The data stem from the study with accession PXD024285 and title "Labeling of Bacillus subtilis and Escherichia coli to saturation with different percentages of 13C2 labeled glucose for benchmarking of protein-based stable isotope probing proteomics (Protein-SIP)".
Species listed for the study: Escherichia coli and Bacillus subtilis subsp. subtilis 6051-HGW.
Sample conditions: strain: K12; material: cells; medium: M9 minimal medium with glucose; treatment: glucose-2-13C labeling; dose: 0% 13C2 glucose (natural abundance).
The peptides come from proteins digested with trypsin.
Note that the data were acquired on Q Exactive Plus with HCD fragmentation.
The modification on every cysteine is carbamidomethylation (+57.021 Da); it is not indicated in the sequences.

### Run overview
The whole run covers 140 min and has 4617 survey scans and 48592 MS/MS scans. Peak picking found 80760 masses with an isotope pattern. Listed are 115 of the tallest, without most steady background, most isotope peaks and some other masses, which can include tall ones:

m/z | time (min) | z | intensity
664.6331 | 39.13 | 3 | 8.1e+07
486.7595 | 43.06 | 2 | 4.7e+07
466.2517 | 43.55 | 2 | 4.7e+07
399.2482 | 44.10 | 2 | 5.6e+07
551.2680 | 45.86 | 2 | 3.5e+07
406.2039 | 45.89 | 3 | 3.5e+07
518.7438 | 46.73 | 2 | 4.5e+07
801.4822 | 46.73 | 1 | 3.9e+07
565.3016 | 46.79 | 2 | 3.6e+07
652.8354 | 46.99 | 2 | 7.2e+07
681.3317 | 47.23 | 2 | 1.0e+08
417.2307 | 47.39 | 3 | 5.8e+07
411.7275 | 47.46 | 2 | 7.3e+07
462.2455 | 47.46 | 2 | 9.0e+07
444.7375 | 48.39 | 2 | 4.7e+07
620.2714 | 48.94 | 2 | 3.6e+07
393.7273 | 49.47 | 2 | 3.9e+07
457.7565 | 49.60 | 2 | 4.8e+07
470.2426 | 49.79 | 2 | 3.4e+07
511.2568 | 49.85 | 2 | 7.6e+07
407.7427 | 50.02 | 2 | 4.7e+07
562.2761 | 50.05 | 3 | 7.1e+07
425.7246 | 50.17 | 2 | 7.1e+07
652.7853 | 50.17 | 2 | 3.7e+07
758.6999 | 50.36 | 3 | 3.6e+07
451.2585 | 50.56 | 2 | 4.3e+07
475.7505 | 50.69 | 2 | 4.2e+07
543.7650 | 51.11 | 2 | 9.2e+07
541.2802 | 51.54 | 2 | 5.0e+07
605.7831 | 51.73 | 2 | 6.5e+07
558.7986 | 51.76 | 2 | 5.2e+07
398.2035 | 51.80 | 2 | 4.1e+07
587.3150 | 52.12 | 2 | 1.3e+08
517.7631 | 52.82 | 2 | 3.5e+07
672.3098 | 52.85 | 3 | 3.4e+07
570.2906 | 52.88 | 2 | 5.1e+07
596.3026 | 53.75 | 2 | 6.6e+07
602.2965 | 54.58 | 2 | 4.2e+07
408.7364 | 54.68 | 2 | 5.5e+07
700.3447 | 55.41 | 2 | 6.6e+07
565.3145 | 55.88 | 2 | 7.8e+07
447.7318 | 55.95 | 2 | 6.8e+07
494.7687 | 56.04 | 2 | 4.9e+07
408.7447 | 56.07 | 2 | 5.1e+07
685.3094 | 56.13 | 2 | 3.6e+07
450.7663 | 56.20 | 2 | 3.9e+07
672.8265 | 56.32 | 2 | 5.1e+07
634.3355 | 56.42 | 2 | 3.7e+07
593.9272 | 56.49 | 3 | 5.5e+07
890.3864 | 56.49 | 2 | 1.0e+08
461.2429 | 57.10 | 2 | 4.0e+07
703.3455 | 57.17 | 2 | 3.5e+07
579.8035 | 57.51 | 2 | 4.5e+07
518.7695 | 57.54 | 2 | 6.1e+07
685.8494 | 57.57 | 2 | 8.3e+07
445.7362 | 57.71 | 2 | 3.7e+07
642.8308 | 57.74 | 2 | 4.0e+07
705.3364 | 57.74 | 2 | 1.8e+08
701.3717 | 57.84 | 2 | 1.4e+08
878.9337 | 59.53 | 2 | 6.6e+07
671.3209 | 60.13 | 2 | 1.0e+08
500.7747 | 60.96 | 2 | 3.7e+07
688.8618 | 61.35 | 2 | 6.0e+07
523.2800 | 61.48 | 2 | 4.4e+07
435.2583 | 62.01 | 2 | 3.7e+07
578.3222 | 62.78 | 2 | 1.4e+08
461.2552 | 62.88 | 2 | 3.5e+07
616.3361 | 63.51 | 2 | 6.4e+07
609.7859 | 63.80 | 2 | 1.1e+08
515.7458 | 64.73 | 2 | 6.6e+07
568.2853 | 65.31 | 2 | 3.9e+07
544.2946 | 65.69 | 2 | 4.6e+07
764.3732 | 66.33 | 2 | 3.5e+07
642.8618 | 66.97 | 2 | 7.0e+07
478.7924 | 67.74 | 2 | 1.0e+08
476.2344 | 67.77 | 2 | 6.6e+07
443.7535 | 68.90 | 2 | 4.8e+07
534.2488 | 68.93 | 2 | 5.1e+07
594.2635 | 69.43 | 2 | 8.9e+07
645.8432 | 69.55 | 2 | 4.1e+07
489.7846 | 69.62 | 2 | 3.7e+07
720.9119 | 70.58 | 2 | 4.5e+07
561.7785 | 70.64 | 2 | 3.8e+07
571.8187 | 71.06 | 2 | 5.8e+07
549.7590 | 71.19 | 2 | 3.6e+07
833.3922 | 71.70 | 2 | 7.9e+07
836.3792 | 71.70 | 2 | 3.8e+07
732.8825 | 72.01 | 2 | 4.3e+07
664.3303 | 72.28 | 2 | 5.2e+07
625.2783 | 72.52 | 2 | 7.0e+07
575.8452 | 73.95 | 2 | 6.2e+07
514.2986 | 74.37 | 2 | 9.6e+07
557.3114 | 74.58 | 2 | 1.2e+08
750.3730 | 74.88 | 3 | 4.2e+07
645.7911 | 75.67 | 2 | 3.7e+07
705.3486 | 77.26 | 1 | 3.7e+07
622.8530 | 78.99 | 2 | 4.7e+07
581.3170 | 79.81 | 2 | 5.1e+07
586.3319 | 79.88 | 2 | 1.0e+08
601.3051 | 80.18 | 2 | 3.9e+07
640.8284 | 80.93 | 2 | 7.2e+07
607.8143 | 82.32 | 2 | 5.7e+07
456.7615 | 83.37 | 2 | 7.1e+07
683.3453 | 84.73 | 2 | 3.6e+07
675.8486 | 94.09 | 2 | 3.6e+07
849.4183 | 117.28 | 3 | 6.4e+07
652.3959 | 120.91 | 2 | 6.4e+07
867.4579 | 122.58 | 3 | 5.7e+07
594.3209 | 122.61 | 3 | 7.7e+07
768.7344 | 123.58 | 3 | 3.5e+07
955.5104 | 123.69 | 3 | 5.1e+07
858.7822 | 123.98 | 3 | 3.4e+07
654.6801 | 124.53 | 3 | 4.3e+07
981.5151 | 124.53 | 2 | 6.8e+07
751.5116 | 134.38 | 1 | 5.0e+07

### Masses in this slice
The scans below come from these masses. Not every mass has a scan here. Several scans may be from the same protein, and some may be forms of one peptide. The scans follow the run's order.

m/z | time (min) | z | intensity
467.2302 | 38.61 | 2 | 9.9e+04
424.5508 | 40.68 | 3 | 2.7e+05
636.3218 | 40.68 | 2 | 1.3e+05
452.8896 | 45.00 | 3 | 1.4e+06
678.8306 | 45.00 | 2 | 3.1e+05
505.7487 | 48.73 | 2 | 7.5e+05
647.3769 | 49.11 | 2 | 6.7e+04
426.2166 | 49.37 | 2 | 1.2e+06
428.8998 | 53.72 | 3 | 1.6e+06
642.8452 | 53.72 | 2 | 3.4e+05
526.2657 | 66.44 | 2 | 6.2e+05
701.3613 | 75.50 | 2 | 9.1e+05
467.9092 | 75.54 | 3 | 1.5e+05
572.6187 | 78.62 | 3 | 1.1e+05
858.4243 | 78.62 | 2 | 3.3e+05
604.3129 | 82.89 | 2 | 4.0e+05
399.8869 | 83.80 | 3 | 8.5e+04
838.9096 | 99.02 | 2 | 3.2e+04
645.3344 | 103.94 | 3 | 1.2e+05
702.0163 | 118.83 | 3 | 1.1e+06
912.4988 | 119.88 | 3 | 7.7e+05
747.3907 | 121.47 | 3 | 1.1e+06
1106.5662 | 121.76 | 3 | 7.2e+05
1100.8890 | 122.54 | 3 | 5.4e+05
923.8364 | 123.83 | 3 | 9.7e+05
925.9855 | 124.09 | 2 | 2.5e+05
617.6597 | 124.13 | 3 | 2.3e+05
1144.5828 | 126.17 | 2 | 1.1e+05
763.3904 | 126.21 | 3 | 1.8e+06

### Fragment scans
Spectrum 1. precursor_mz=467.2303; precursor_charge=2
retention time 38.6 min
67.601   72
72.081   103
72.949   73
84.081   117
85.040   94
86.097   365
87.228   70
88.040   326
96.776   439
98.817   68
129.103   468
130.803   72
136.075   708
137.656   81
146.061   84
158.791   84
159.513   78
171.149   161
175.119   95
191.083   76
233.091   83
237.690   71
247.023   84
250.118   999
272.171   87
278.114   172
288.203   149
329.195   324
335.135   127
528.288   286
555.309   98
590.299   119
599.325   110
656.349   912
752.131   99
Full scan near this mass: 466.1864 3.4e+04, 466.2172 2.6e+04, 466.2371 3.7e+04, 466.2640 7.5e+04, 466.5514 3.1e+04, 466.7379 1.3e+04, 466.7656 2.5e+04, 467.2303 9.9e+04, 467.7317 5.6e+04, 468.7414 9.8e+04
Matches: {"NYGAAQPGR": 0.99}
Protein: UPF0441 protein YgiB (ygiB, Q8XBP4)
Assigned peaks:
- imm(Y), 136.075
- y_1, 175.119
- a_2, 250.118
- b_2, 278.114
- y_3, 329.195
- b_3, 335.135
- y_5, 528.288
- y_6, 599.325
- y_7, 656.349

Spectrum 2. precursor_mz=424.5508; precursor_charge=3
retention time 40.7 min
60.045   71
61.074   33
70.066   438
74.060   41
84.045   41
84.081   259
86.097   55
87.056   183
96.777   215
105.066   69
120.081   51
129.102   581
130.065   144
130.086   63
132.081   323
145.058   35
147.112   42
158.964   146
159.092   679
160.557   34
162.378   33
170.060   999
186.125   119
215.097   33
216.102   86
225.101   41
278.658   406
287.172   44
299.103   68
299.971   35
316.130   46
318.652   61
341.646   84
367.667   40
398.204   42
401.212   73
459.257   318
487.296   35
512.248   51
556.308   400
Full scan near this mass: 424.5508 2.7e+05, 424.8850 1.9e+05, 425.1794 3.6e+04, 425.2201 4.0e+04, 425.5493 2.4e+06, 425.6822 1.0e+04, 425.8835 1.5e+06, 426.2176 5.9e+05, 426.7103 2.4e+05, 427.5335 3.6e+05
Matches: {"WETGKNPPNTK": 0.90}
Protein: Protein TraU (traU, P18471)
Assigned peaks:
- imm(P), 70.066
- y_1 2+, 74.060
- imm(E-H2O), 84.045
- imm(K-NH3), 84.081
- imm(N), 87.056
- y_1-H2O, 129.102
- y_1-NH3, 130.086
- y_1, 147.112
- imm(W), 159.092
- y_5 2+, 278.658
- TGK internal, 287.172
- b_2, 316.130
- TGKN internal, 401.212
- y_4, 459.257
- y_5, 556.308

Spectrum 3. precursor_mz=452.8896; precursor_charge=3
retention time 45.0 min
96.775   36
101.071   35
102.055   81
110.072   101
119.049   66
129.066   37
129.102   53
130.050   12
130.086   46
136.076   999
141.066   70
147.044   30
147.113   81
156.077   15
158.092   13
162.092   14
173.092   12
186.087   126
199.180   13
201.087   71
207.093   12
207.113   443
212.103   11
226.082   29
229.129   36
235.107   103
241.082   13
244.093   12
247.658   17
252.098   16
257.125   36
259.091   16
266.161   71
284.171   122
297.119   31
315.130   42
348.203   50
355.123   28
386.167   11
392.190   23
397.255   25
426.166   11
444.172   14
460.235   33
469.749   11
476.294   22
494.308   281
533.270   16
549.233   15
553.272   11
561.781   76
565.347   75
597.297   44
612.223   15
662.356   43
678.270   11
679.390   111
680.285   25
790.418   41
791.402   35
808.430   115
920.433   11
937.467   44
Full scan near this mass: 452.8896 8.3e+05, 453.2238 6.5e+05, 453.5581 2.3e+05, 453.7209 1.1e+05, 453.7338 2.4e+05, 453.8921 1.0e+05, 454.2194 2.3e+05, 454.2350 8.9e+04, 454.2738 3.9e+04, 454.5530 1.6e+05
Matches: {"YAGGAEENAPLHK": 0.99}
Protein: Transcription-repair-coupling factor (mfd, P30958)
Assigned peaks:
- AG-CO internal, 101.071
- imm(E), 102.055
- imm(H), 110.072
- AG internal, 129.066
- y_1-H2O, 129.102
- y_1-NH3, 130.086
- imm(Y), 136.076
- y_1, 147.113
- NA-CO internal, 158.092
- AE-CO internal, 173.092
- NA internal, 186.087
- AE internal, 201.087
- a_2, 207.113
- EN-H2O internal, 226.082
- b_2, 235.107
- EE-H2O internal, 241.082
- EN internal, 244.093
- y_4 2+, 247.658
- AGGA internal, 257.125
- EE internal, 259.091
- y_2-H2O, 266.161
- y_2, 284.171
- ENA-H2O internal, 297.119
- ENA internal, 315.130
- PLH internal, 348.203
- y_3, 397.255
- AEEN internal, 444.172
- y_8-H2O 2+, 460.235
- y_4-H2O, 476.294
- y_4, 494.308
- y_10 2+, 533.270
- b_6, 549.233
- y_11-NH3 2+, 553.272
- y_11 2+, 561.781
- y_5, 565.347
- y_12 2+, 597.297
- y_6-NH3, 662.356
- b_7, 678.270
- y_6, 679.390
- y_7-H2O, 790.418
- y_7-NH3, 791.402
- y_7, 808.430
- y_8-NH3, 920.433
- y_8, 937.467

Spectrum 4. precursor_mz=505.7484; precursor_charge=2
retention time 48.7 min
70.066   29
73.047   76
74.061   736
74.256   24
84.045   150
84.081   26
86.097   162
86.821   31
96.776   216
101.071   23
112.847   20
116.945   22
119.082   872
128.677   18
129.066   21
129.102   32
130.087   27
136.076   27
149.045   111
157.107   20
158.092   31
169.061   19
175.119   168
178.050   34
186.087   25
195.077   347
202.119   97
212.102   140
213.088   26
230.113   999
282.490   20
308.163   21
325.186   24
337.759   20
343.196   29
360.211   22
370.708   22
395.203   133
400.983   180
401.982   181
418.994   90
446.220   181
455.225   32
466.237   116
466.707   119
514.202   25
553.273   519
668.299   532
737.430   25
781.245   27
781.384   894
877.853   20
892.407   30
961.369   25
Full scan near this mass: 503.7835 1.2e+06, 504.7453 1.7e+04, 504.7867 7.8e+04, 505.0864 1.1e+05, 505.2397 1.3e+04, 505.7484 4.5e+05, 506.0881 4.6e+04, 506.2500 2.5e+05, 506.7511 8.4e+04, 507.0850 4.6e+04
Matches: {"TQLDSAGYR": 0.99}
Protein: Transcription-repair-coupling factor (mfd, P30958)
Assigned peaks:
- a_1, 74.061
- imm(Q-NH3), 84.045
- imm(L/I), 86.097
- imm(Q), 101.071
- AG internal, 129.066
- imm(Y), 136.076
- y_1-H2O, 157.107
- y_1-NH3, 158.092
- y_1, 175.119
- a_2, 202.119
- b_2-H2O, 212.102
- b_2-NH3, 213.088
- b_2, 230.113
- b_3-H2O, 325.186
- b_3, 343.196
- y_3, 395.203
- y_8-H2O 2+, 446.220
- y_8 2+, 455.225
- y_4, 466.237
- y_5, 553.273
- y_6, 668.299
- y_7, 781.384
- y_8-NH3, 892.407

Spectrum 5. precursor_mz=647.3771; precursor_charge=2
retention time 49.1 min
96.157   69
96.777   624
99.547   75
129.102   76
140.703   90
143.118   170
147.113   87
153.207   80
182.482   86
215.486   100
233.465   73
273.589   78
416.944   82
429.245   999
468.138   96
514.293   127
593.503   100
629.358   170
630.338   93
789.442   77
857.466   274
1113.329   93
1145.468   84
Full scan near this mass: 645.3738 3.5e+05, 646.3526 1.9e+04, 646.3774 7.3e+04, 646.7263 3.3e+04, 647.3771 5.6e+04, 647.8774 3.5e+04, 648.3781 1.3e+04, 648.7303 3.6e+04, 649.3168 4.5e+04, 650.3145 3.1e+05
Matches: no confident match

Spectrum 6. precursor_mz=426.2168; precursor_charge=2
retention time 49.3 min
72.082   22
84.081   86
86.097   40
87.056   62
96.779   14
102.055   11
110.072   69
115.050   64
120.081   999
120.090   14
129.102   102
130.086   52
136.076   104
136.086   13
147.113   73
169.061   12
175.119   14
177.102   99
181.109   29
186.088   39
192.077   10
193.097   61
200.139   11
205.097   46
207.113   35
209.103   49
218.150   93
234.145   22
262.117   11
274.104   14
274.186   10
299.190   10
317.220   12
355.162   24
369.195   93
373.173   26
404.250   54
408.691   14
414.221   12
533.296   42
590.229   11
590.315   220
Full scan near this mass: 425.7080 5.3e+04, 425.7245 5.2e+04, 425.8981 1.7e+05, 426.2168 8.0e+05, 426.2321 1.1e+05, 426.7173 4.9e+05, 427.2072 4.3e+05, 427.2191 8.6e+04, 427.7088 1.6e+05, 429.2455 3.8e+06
Matches: {"GGFGESVAK": 0.99}
Protein: UPF0441 protein YgiB (ygiB, Q8XBP4)
Assigned peaks:
- imm(V), 72.082
- imm(K-NH3), 84.081
- a_2, 87.056
- imm(E), 102.055
- b_2, 115.050
- imm(F), 120.081
- y_1-H2O, 129.102
- y_1-NH3, 130.086
- y_1, 147.113
- GF-CO internal, 177.102
- y_2-H2O, 200.139
- GF internal, 205.097
- y_2, 218.150
- b_3, 262.117
- GES internal, 274.104
- y_3, 317.220
- y_7 2+, 369.195
- GESV internal, 373.173
- y_4, 404.250
- y_5, 533.296
- y_6, 590.315

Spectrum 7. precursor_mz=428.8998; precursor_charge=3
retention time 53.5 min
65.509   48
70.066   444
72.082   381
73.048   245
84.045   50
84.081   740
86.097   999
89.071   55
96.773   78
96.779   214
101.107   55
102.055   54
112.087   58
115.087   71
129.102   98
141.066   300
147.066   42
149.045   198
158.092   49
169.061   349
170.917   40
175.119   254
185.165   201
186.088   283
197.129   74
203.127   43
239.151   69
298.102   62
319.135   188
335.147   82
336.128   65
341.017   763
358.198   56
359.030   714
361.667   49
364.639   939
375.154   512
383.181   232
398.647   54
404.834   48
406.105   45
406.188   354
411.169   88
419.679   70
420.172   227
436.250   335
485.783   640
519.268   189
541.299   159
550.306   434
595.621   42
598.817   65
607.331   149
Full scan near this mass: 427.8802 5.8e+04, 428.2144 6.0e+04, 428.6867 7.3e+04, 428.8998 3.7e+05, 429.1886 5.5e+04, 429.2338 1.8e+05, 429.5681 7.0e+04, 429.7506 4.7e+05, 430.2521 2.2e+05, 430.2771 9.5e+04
Matches: {"ANEVRPVLACR": 0.99}
Protein: Exoribonuclease 2 (rnb, Q8X7D6)
Assigned peaks:
- imm(P), 70.066
- imm(V), 72.082
- imm(E-H2O), 84.045
- imm(L/I), 86.097
- imm(E), 102.055
- imm(R-NH3), 112.087
- a_2, 158.092
- b_2-NH3, 169.061
- y_1, 175.119
- b_2, 186.088
- PV internal, 197.129
- b_3-NH3, 298.102
- y_2, 335.147
- y_6 2+, 358.198
- y_3, 406.188
- y_7 2+, 436.250
- y_8 2+, 485.783
- y_4, 519.268
- y_9-H2O 2+, 541.299
- y_9 2+, 550.306
- y_10-NH3 2+, 598.817
- y_10 2+, 607.331

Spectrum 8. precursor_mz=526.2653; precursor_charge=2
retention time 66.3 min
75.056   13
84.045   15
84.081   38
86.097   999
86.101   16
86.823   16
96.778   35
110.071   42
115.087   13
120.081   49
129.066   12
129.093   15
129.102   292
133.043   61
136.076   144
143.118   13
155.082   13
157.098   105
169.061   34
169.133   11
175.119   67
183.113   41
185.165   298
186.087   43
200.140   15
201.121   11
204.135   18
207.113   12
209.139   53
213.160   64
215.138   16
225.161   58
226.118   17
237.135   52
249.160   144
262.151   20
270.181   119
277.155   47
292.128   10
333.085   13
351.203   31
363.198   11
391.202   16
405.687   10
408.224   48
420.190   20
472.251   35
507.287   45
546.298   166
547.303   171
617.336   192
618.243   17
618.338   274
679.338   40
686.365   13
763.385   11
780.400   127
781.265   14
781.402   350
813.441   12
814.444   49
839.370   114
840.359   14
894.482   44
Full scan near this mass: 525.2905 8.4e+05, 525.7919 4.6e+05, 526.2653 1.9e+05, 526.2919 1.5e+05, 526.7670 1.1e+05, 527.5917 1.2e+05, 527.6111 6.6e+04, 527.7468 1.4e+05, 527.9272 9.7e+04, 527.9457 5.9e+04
Matches: {"LVCGDVGFGK": 0.99}
Protein: Transcription-repair-coupling factor (mfd, P30958)
Assigned peaks:
- imm(K-NH3), 84.081
- imm(L/I), 86.097
- imm(F), 120.081
- y_1-H2O, 129.102
- imm(C(cam)), 133.043
- a_2, 185.165
- y_2, 204.135
- b_2, 213.160
- CGD internal, 333.085
- y_3, 351.203
- y_4-NH3, 391.202
- y_4, 408.224
- y_8 2+, 420.190
- y_5, 507.287
- y_7, 679.338
- y_8, 839.370
Probably co-isolated: GVIYAGNLSR/2 at m/z 525.29, with b_2 157.098, y_1 175.119, y_2 262.151, b_3 270.181, y_5 546.298, y_6 617.336, y_7 780.400

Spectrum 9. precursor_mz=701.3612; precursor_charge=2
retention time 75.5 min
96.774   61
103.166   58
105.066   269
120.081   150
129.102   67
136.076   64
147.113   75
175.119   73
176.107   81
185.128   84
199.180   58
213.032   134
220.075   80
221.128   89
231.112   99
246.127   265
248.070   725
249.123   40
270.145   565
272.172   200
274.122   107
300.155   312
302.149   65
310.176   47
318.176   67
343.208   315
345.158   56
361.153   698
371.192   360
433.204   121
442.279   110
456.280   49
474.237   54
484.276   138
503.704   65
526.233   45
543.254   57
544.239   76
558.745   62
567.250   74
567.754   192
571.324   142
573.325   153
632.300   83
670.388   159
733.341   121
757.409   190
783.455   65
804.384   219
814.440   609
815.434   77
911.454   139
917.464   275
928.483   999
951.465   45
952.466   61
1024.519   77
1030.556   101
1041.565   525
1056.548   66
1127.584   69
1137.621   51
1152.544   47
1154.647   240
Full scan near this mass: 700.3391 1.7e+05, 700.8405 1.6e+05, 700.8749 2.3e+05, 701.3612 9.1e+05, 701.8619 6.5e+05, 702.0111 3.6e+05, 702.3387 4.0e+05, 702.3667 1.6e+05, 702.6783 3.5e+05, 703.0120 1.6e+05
Matches: {"SCLLNGSVEVAPR": 0.99}
Protein: ATP phosphoribosyltransferase (hisG, P60757)
Assigned peaks:
- y_1, 175.119
- a_2, 220.075
- CL-CO internal, 246.127
- b_2, 248.070
- y_2, 272.172
- CL internal, 274.122
- EVA internal, 300.155
- y_3, 343.208
- b_3, 361.153
- y_4, 442.279
- b_4, 474.237
- y_5, 571.324
- y_6, 670.388
- y_8, 814.440
- y_9-NH3, 911.454
- y_9, 928.483
- y_10, 1041.565
- y_11-NH3, 1137.621
- y_11, 1154.647

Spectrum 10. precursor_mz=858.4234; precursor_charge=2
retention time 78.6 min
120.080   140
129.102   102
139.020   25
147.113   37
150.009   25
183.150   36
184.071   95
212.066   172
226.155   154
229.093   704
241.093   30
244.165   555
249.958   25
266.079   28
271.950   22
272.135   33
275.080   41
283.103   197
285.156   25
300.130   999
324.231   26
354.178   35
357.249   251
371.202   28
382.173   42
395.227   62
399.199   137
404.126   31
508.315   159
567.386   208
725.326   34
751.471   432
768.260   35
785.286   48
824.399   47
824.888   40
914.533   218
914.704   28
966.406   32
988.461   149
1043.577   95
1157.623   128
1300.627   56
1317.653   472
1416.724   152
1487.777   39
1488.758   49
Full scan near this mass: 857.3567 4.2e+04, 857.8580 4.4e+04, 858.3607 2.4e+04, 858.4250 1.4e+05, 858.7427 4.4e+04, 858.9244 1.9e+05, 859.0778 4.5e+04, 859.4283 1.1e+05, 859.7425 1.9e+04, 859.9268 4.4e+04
Matches: {"NNAVCNEYPSPILPK": 0.99}
Protein: Protein TraU (traU, P18471)
Assigned peaks:
- y_1-H2O, 129.102
- y_1, 147.113
- b_2-NH3, 212.066
- y_2-H2O, 226.155
- b_2, 229.093
- y_2, 244.165
- a_3, 272.135
- CN internal, 275.080
- b_3-NH3, 283.103
- NAV internal, 285.156
- b_3, 300.130
- y_3, 357.249
- a_4, 371.202
- b_4-NH3, 382.173
- PSPI internal, 395.227
- b_4, 399.199
- CNE internal, 404.126
- PSPIL internal, 508.315
- y_5, 567.386
- y_7, 751.471
- b_7-NH3, 785.286
- y_8, 914.533
- y_9, 1043.577
- y_10, 1157.623
- y_11-NH3, 1300.627
- y_11, 1317.653
- y_12, 1416.724

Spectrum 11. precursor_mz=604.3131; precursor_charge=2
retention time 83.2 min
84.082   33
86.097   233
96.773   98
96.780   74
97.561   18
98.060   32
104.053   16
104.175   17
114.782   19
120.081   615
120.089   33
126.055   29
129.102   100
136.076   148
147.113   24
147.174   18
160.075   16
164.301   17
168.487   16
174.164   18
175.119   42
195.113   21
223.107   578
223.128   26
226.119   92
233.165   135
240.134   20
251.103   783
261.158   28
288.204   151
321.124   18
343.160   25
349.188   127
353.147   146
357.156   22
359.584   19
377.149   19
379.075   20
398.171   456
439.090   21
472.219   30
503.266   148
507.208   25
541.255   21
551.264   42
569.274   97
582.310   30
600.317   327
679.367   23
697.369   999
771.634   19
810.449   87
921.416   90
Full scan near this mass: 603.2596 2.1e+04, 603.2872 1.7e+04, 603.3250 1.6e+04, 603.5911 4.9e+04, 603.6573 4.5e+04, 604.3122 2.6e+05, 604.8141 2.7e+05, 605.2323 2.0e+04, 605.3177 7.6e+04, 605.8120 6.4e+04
Matches: {"SYFIPPPQMK": 0.99}
Protein: Exoribonuclease 2 (rnb, Q8X7D6)
Assigned peaks:
- imm(K-NH3), 84.082
- imm(L/I), 86.097
- imm(M), 104.053
- imm(F), 120.081
- y_1-H2O, 129.102
- imm(Y), 136.076
- y_1, 147.113
- PP internal, 195.113
- a_2, 223.107
- PQ internal, 226.119
- FI-CO internal, 233.165
- b_2, 251.103
- FI internal, 261.158
- y_6 2+, 349.188
- PQM internal, 357.156
- b_3, 398.171
- y_4, 503.266
- PPPQM internal, 551.264
- y_5, 600.317
- y_6, 697.369
- y_7, 810.449

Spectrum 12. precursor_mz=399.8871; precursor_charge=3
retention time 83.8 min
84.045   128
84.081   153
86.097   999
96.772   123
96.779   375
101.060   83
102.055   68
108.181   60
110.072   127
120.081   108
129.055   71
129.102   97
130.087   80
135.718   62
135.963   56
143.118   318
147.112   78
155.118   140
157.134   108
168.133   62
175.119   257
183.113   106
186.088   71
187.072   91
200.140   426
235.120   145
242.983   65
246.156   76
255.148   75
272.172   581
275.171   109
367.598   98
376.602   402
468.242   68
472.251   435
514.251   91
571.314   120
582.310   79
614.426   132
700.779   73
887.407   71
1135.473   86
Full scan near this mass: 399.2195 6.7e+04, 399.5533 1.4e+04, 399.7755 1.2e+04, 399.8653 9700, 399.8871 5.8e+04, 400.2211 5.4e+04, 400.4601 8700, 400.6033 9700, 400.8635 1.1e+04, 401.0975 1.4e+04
Matches: {"GEVLDIVAEPR": 0.99}
Protein: Exoribonuclease 2 (rnb, Q8X7D6)
Assigned peaks:
- imm(E-H2O), 84.045
- imm(L/I), 86.097
- imm(E), 102.055
- y_1, 175.119
- b_2, 187.072
- y_2-NH3, 255.148
- y_2, 272.172
- y_4, 472.251
- b_5, 514.251
- y_5, 571.314

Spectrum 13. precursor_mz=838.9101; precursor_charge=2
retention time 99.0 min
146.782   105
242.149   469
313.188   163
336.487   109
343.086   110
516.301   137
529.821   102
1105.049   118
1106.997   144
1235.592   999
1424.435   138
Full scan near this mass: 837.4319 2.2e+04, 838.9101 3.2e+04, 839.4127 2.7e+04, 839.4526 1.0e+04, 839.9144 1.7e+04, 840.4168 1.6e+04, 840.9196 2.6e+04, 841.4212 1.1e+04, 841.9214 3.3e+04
Matches: {"LQAEPFTDCVPMLR": 0.90}
Protein: Methionine import ATP-binding protein MetN (metN, P63356)
Assigned peaks:
- b_2, 242.149
- b_3, 313.188
- y_4, 516.301
- y_10, 1235.592

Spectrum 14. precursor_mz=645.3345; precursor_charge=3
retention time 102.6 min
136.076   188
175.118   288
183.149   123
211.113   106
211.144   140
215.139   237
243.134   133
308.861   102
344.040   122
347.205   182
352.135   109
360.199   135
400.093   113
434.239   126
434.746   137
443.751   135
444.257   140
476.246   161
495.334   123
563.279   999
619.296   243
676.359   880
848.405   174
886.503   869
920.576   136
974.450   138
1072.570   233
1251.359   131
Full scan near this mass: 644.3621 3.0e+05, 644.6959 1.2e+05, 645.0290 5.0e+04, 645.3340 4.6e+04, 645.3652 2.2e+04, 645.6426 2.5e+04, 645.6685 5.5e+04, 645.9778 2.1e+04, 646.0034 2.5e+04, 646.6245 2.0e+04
Matches: {"LEFTGQSVDAPLLSETAR": 0.90}
Protein: Methionine import ATP-binding protein MetN (metN, P63356)
Assigned peaks:
- y_1, 175.118
- PL-CO internal, 183.149
- PL internal, 211.144
- a_2, 215.139
- b_2, 243.134
- y_3, 347.205
- y_8-H2O 2+, 434.746
- y_8 2+, 443.751
- y_4, 476.246
- y_5, 563.279
- y_6, 676.359
- y_8, 886.503
- y_10, 1072.570

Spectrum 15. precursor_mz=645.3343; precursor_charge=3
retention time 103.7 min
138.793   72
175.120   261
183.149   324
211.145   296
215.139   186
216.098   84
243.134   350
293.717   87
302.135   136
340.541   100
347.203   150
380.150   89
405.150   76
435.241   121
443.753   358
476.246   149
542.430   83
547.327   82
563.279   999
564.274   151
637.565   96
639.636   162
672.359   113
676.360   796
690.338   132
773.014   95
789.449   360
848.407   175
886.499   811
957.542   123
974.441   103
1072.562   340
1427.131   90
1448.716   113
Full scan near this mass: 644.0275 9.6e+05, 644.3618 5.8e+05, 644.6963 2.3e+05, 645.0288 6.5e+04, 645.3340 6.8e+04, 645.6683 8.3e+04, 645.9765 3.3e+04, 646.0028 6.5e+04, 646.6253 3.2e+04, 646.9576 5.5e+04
Same precursor as scan 14. Recurring here: scan 14's y_1, y_3, y_4, y_5, y_6, y_8, y_8 2+ and y_10.
Matches: {"LEFTGQSVDAPLLSETAR": 0.99}
Protein: Methionine import ATP-binding protein MetN (metN, P63356)
Assigned peaks:
- y_1, 175.120
- PL-CO internal, 183.149
- PL internal, 211.145
- a_2, 215.139
- QS internal, 216.098
- b_2, 243.134
- SVD internal, 302.135
- y_3, 347.203
- y_8-NH3 2+, 435.241
- y_8 2+, 443.753
- y_4, 476.246
- y_5, 563.279
- y_6, 676.360
- y_7, 789.449
- y_8, 886.499
- y_9, 957.542
- y_10, 1072.562

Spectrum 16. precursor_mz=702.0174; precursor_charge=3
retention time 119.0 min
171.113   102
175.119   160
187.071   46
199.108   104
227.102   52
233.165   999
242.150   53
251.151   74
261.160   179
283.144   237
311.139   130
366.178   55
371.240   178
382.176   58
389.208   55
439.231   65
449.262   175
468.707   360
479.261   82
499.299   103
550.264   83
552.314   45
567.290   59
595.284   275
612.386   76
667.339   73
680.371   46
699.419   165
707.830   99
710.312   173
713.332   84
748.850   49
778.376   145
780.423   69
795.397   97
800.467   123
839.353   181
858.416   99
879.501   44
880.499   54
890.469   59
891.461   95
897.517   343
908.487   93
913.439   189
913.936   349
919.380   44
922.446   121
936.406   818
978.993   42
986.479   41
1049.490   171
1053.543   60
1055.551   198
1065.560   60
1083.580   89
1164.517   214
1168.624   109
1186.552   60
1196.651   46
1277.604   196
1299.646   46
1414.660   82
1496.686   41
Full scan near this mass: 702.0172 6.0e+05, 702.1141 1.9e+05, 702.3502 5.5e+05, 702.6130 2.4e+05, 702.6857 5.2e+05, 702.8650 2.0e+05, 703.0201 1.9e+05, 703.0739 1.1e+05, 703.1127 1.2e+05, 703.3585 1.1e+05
Matches: {"FIQSTLHLDIPEDYQER": 0.99}
Protein: Methionine import ATP-binding protein MetN (metN, P63356)
Assigned peaks:
- y_1, 175.119
- PE-CO internal, 199.108
- PE internal, 227.102
- a_2, 233.165
- IQ internal, 242.150
- LH internal, 251.151
- b_2, 261.160
- HLD internal, 366.178
- STLH internal, 439.231
- y_7 2+, 468.707
- LHLD internal, 479.261
- y_4, 595.284
- y_11 2+, 707.830
- y_5, 710.312
- y_6, 839.353
- y_14 2+, 858.416
- y_15-H2O 2+, 913.439
- y_15-NH3 2+, 913.936
- y_7-NH3, 919.380
- y_15 2+, 922.446
- y_7, 936.406
- y_16 2+, 978.993
- y_8, 1049.490
- b_9, 1055.551
- y_9, 1164.517
- y_10, 1277.604
- y_11, 1414.660

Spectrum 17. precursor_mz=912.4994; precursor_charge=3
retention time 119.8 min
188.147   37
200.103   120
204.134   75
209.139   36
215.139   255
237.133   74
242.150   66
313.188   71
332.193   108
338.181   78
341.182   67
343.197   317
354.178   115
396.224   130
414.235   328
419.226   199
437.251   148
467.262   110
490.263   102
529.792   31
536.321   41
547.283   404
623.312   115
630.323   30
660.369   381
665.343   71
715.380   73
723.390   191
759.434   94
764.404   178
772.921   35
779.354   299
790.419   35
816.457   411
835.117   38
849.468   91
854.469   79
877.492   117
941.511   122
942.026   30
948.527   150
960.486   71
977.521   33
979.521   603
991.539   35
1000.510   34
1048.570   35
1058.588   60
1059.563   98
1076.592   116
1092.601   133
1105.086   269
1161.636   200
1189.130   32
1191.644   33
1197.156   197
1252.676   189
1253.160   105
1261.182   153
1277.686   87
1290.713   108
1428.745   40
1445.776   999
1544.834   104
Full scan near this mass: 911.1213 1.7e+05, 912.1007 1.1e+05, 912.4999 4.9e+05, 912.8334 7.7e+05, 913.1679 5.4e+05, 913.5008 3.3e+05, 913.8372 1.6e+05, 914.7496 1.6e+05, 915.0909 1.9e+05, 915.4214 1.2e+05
Matches: {"TIQALNNVSLHVPAGQIYGVIGASGAGK": 0.99}
Protein: Methionine import ATP-binding protein MetN (metN, P63356)
Assigned peaks:
- QA internal, 200.103
- y_2, 204.134
- HV-CO internal, 209.139
- b_2, 215.139
- HV internal, 237.133
- IQ internal, 242.150
- IQA internal, 313.188
- y_4, 332.193
- SLH internal, 338.181
- b_3, 343.197
- PAGQ internal, 354.178
- b_4-H2O, 396.224
- b_4, 414.235
- y_5, 419.226
- VSLH internal, 437.251
- PAGQI internal, 467.262
- y_6, 490.263
- y_7, 547.283
- PAGQIY internal, 630.323
- y_8, 660.369
- y_16 2+, 723.390
- y_9, 759.434
- y_17-NH3 2+, 764.404
- y_17 2+, 772.921
- y_10, 816.457
- b_8, 854.469
- b_9, 941.511
- y_11, 979.521
- y_12, 1092.601
- y_23 2+, 1105.086
- y_24 2+, 1161.636
- b_11, 1191.644
- y_25 2+, 1197.156
- y_26-NH3 2+, 1252.676
- y_26 2+, 1261.182
- y_14, 1277.686
- b_12, 1290.713
- y_16-NH3, 1428.745
- y_16, 1445.776
- y_17, 1544.834

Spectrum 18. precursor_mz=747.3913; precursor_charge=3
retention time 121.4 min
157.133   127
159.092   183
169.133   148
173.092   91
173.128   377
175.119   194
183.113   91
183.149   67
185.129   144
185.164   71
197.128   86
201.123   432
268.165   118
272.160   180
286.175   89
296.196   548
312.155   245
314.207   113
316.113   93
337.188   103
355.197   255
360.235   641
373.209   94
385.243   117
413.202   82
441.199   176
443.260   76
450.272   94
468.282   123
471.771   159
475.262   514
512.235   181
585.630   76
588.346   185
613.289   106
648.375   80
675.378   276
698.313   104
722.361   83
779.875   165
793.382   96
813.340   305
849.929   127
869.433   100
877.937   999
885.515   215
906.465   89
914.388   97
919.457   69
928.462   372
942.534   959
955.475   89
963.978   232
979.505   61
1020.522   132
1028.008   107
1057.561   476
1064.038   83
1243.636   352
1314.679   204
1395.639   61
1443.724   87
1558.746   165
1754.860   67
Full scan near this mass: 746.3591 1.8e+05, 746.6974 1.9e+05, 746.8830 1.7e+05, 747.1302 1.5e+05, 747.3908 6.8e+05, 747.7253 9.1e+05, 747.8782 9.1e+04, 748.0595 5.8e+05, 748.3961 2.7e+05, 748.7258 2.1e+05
Matches: {"LSLATPVDEAWDGPLSLN(deam)GKR": 0.99}
Protein: ATP phosphoribosyltransferase (hisG, P60757)
Assigned peaks:
- LA-CO internal, 157.133
- imm(W), 159.092
- PV-CO internal, 169.133
- AT internal, 173.092
- a_2, 173.128
- y_1, 175.119
- b_2-H2O, 183.113
- LA internal, 185.129
- PV internal, 197.128
- b_2, 201.123
- GPL internal, 268.165
- SLA internal, 272.160
- LAT internal, 286.175
- b_3-H2O, 296.196
- PVD internal, 312.155
- b_3, 314.207
- DEA internal, 316.113
- GPLS internal, 355.197
- y_3, 360.235
- SLAT internal, 373.209
- b_4, 385.243
- TPVD internal, 413.202
- PVDE internal, 441.199
- y_8 2+, 443.260
- b_5-H2O, 468.282
- y_9 2+, 471.771
- y_4, 475.262
- PVDEA internal, 512.235
- y_5, 588.346
- y_6, 675.378
- PVDEAW internal, 698.313
- y_13 2+, 722.361
- y_14 2+, 779.875
- y_16-NH3 2+, 869.433
- y_16 2+, 877.937
- y_8, 885.515
- y_17-H2O 2+, 919.457
- y_17 2+, 928.462
- y_9, 942.534
- y_18-NH3 2+, 955.475
- y_18 2+, 963.978
- b_10-H2O, 979.505
- y_19 2+, 1020.522
- y_10, 1057.561
- y_20 2+, 1064.038
- y_11, 1243.636
- y_12, 1314.679
- y_13, 1443.724
- y_14, 1558.746
- y_16, 1754.860

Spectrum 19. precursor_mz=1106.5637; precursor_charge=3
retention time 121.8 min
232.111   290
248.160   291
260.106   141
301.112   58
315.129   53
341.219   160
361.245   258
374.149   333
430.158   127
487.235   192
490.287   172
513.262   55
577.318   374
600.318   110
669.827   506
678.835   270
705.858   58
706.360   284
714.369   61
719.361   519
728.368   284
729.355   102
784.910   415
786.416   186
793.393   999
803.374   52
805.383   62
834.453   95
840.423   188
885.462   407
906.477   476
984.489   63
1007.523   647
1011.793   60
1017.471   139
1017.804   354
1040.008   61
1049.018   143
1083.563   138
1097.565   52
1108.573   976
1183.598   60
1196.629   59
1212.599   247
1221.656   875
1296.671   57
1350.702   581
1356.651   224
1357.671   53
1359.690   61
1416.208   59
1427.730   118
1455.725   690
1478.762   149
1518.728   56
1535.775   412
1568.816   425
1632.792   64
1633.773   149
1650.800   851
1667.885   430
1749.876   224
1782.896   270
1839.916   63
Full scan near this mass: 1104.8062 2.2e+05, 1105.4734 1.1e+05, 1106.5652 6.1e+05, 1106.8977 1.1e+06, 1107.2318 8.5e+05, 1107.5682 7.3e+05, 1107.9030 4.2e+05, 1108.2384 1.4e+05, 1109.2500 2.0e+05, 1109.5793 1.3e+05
Matches: {"CVNLLERPTEGSVLVDGQELTTLSESELTK": 0.99}
Protein: Methionine import ATP-binding protein MetN (metN, P63356)
Assigned peaks:
- a_2, 232.111
- y_2, 248.160
- b_2, 260.106
- DGQ internal, 301.112
- GQE internal, 315.129
- NLL internal, 341.219
- y_3, 361.245
- b_3, 374.149
- DGQE internal, 430.158
- b_4, 487.235
- y_4, 490.287
- y_5, 577.318
- b_5, 600.318
- b_12-H2O 2+, 669.827
- b_12 2+, 678.835
- y_6, 706.360
- b_13-H2O 2+, 719.361
- b_13 2+, 728.368
- b_6, 729.355
- b_14 2+, 784.910
- y_7, 793.393
- b_15 2+, 834.453
- b_7, 885.462
- y_8, 906.477
- b_18 2+, 984.489
- y_9, 1007.523
- b_19-H2O 2+, 1040.008
- b_19 2+, 1049.018
- b_9, 1083.563
- y_10, 1108.573
- b_10, 1212.599
- y_11, 1221.656
- y_12, 1350.702
- b_12, 1356.651
- y_25 2+, 1359.690
- a_13, 1427.730
- b_13, 1455.725
- y_13, 1478.762
- y_14, 1535.775
- b_14, 1568.816
- y_15-H2O, 1632.792
- y_15-NH3, 1633.773
- y_15, 1650.800
- b_15, 1667.885
- y_16, 1749.876
- b_16, 1782.896
- b_17, 1839.916

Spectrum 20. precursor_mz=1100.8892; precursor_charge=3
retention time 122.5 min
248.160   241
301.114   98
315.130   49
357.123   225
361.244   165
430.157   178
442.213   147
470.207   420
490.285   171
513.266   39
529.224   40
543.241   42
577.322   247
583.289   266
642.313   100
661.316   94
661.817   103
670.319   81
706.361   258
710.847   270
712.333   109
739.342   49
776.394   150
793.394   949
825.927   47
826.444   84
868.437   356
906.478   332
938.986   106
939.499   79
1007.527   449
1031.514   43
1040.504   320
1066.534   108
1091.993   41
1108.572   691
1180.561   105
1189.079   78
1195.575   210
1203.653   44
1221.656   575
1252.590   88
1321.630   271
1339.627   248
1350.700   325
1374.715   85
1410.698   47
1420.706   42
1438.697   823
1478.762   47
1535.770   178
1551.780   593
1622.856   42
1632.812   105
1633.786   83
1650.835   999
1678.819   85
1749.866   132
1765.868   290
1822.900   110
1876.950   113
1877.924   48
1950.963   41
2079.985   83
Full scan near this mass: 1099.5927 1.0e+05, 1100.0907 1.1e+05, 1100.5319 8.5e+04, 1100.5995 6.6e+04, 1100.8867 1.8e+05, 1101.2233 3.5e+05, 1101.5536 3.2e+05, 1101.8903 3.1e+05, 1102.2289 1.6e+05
Compared with scan 19, this peptide measures about 17.02 Da lighter. The peaks in common include that scan's y_8, y_9, y_10, y_11, y_12, y_13, y_14 and y_16. Shifted by that mass: scan 19's b_3 to 357.123, b_4 to 470.207, b_5 to 583.289, b_6 to 712.333, b_7 to 868.437.
Matches: {"CVN(-nh3)LLERPTEGSVLVDGQELTTLSESELTK": 0.75}
Protein: Methionine import ATP-binding protein MetN (metN, P63356), if the peptide is right
Assigned peaks:
- y_2, 248.160
- DGQ internal, 301.114
- GQE internal, 315.130
- b_3, 357.123
- y_3, 361.244
- DGQE internal, 430.157
- a_4, 442.213
- b_4, 470.207
- y_4, 490.285
- y_5, 577.322
- b_5, 583.289
- b_12-H2O 2+, 661.316
- b_12-H2O 2+ isotope, 661.817
- b_12 2+, 670.319
- y_6, 706.361
- b_13-H2O 2+, 710.847
- b_6, 712.333
- b_14 2+, 776.394
- y_7, 793.394
- b_15 2+, 825.927
- b_7, 868.437
- y_8, 906.478
- y_9, 1007.527
- b_19 2+, 1040.504
- b_9, 1066.534
- y_10, 1108.572
- b_22-H2O 2+, 1189.079
- b_10, 1195.575
- y_11-H2O, 1203.653
- y_11, 1221.656
- b_11, 1252.590
- b_12-H2O, 1321.630
- b_12, 1339.627
- y_12, 1350.700
- a_13, 1410.698
- b_13, 1438.697
- y_13, 1478.762
- y_14, 1535.770
- b_14, 1551.780
- a_15, 1622.856
- y_15-NH3, 1633.786
- b_15, 1650.835
- y_16, 1749.866
- b_16, 1765.868
- b_17, 1822.900
- b_18, 1950.963
- b_19, 2079.985

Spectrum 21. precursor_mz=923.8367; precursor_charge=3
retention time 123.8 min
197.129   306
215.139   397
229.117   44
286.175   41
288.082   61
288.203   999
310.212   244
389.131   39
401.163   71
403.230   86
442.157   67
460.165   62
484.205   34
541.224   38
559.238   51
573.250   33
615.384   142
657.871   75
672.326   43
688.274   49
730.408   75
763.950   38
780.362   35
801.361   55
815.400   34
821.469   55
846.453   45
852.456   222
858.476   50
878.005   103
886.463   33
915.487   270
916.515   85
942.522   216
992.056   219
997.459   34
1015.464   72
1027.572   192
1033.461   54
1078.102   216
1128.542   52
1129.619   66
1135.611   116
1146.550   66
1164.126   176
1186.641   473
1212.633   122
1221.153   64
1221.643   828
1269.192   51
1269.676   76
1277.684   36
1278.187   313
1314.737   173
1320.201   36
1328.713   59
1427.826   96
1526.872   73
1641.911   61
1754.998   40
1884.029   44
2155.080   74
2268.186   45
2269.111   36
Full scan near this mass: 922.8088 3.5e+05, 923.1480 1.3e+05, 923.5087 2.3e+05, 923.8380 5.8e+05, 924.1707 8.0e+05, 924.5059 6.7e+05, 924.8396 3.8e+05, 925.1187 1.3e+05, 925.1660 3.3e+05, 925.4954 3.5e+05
Matches: unidentified

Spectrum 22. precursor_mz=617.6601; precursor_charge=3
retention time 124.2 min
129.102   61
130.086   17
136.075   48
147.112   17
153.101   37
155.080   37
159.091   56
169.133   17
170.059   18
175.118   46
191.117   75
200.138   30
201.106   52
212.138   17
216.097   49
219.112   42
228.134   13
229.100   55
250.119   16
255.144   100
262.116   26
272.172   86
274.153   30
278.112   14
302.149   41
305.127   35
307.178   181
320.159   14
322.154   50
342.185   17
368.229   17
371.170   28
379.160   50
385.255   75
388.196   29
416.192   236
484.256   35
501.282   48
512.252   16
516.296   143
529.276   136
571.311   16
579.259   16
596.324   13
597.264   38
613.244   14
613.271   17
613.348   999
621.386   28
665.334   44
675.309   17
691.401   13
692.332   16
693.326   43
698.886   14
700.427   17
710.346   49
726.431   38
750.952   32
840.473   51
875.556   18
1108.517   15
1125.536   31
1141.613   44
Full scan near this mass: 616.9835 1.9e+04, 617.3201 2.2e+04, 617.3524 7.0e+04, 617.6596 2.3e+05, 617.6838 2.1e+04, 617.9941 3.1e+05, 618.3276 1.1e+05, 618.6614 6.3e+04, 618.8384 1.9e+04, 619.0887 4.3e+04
Matches: {"AFTNYLPGFNIPMLPR": 0.99}
Protein: Exoribonuclease 2 (rnb, Q8X7D6)
Assigned peaks:
- imm(Y), 136.075
- PG internal, 155.080
- y_1, 175.118
- a_2, 191.117
- NI-CO internal, 200.138
- PM-CO internal, 201.106
- TN internal, 216.097
- b_2, 219.112
- NI internal, 228.134
- PM internal, 229.100
- NY-CO internal, 250.119
- y_2-NH3, 255.144
- FN internal, 262.116
- y_2, 272.172
- NY internal, 278.112
- b_3-H2O, 302.149
- y_5 2+, 307.178
- b_3, 320.159
- IPM internal, 342.185
- y_3-NH3, 368.229
- TNY internal, 379.160
- y_3, 385.255
- b_4-H2O, 416.192
- y_4, 516.296
- PGFNI internal, 529.276
- y_10 2+, 571.311
- b_5-H2O, 579.259
- y_5-NH3, 596.324
- b_5, 597.264
- y_5, 613.348
- b_6-H2O, 692.332
- b_6-NH3, 693.326
- b_6, 710.346
- y_6, 726.431
- y_7, 840.473
- b_10-NH3, 1108.517
- b_10, 1125.536
- y_10, 1141.613

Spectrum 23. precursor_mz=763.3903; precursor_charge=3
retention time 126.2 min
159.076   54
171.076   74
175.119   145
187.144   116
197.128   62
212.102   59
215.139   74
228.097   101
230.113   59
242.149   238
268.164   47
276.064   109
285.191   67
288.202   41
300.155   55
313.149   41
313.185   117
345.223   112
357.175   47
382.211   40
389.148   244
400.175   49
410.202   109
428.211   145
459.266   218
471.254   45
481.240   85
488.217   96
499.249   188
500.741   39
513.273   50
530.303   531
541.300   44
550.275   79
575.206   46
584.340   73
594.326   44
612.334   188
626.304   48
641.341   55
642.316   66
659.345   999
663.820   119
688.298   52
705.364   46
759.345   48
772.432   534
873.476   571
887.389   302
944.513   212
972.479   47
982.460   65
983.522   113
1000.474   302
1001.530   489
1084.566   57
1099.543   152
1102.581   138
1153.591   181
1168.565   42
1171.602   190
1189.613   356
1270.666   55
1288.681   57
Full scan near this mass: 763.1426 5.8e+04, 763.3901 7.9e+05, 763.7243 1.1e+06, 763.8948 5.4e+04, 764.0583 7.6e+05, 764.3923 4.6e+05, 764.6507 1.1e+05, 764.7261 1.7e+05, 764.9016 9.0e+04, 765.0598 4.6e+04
Matches: {"AGLADAICDLVSTGATLEANGLR": 0.99}
Protein: ATP phosphoribosyltransferase (hisG, P60757)
Assigned peaks:
- TG internal, 159.076
- y_1, 175.119
- TL-CO internal, 187.144
- TL-H2O internal, 197.128
- TGA-H2O internal, 212.102
- TL internal, 215.139
- TGA internal, 230.113
- b_3, 242.149
- CD internal, 276.064
- a_4, 285.191
- y_2, 288.202
- LAD internal, 300.155
- b_4, 313.185
- y_3, 345.223
- GLAD internal, 357.175
- ICD internal, 389.148
- b_5-H2O, 410.202
- b_5, 428.211
- y_4, 459.266
- a_6, 471.254
- b_6-H2O, 481.240
- CDLV internal, 488.217
- b_6, 499.249
- y_5-NH3, 513.273
- y_5, 530.303
- a_7, 584.340
- b_7-H2O, 594.326
- b_7, 612.334
- y_6-NH3, 642.316
- y_6, 659.345
- y_7, 772.432
- y_8, 873.476
- b_9, 887.389
- y_9, 944.513
- a_10, 972.479
- b_10-H2O, 982.460
- y_10-H2O, 983.522
- b_10, 1000.474
- y_10, 1001.530
- y_11-H2O, 1084.566
- b_11, 1099.543
- y_11, 1102.581
- b_12-H2O, 1168.565
- y_12-H2O, 1171.602
- y_12, 1189.613
- y_13-H2O, 1270.666
- y_13, 1288.681

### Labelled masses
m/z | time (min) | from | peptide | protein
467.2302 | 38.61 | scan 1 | NYGAAQPGR | ygiB
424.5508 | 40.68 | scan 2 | WETGKNPPNTK | traU
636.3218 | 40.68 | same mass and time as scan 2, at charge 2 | WETGKNPPNTK | traU
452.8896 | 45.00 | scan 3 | YAGGAEENAPLHK | mfd
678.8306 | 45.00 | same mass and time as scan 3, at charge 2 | YAGGAEENAPLHK | mfd
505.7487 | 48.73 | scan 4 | TQLDSAGYR | mfd
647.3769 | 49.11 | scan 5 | unlabelled | -
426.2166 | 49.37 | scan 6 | GGFGESVAK | ygiB
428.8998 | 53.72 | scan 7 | ANEVRPVLACR | rnb
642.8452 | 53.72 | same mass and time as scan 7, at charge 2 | ANEVRPVLACR | rnb
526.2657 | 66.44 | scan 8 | LVCGDVGFGK | mfd
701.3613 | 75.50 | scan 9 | SCLLNGSVEVAPR | hisG
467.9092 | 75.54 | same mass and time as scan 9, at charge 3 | SCLLNGSVEVAPR | hisG
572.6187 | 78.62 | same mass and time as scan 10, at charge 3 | NNAVCNEYPSPILPK | traU
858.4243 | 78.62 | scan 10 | NNAVCNEYPSPILPK | traU
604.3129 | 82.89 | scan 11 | SYFIPPPQMK | rnb
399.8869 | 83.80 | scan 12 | GEVLDIVAEPR | rnb
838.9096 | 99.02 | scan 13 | LQAEPFTDCVPMLR | metN
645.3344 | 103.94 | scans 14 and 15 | LEFTGQSVDAPLLSETAR | metN
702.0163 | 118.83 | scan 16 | FIQSTLHLDIPEDYQER | metN
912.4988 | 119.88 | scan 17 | TIQALNNVSLHVPAGQIYGVIGASGAGK | metN
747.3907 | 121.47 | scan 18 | LSLATPVDEAWDGPLSLN(deam)GKR | hisG
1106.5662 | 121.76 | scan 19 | CVNLLERPTEGSVLVDGQELTTLSESELTK | metN
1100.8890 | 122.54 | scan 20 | CVN(-nh3)LLERPTEGSVLVDGQELTTLSESELTK (uncertain) | metN, if the peptide is right
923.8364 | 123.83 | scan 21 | unlabelled | -
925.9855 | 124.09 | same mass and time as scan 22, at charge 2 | AFTNYLPGFNIPMLPR | rnb
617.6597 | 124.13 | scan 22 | AFTNYLPGFNIPMLPR | rnb
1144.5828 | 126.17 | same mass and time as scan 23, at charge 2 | AGLADAICDLVSTGATLEANGLR | hisG
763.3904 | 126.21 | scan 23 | AGLADAICDLVSTGATLEANGLR | hisG

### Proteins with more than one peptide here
- Scans 1 and 6: 2 peptides of UPF0441 protein YgiB (ygiB, Q8XBP4). These scans cover residues 167-175 and 197-205 of its 223 residues.
- Scans 2 and 10: 2 peptides of Protein TraU (traU, P18471). These scans cover residues 263-277 and 304-314 of its 330 residues.
- Scans 3, 4 and 8: 3 peptides of Transcription-repair-coupling factor (mfd, P30958). These scans cover residues 143-151, 532-544 and 625-634 of its 1148 residues.
- Scans 7, 11, 12 and 22: 4 peptides of Exoribonuclease 2 (rnb, Q8X7D6). These scans cover residues 43-52, 249-264, 275-285 and 372-382 of its 644 residues.
- Scans 9, 18 and 23: 3 peptides of ATP phosphoribosyltransferase (hisG, P60757). These scans cover residues 106-126 and 148-183 of its 299 residues.
- Scans 13, 14, 15, 16, 17 and 19: 5 peptides of Methionine import ATP-binding protein MetN (metN, P63356). These scans cover residues 17-44, 50-79 and 240-288 of its 343 residues. Scan 20 may belong here too.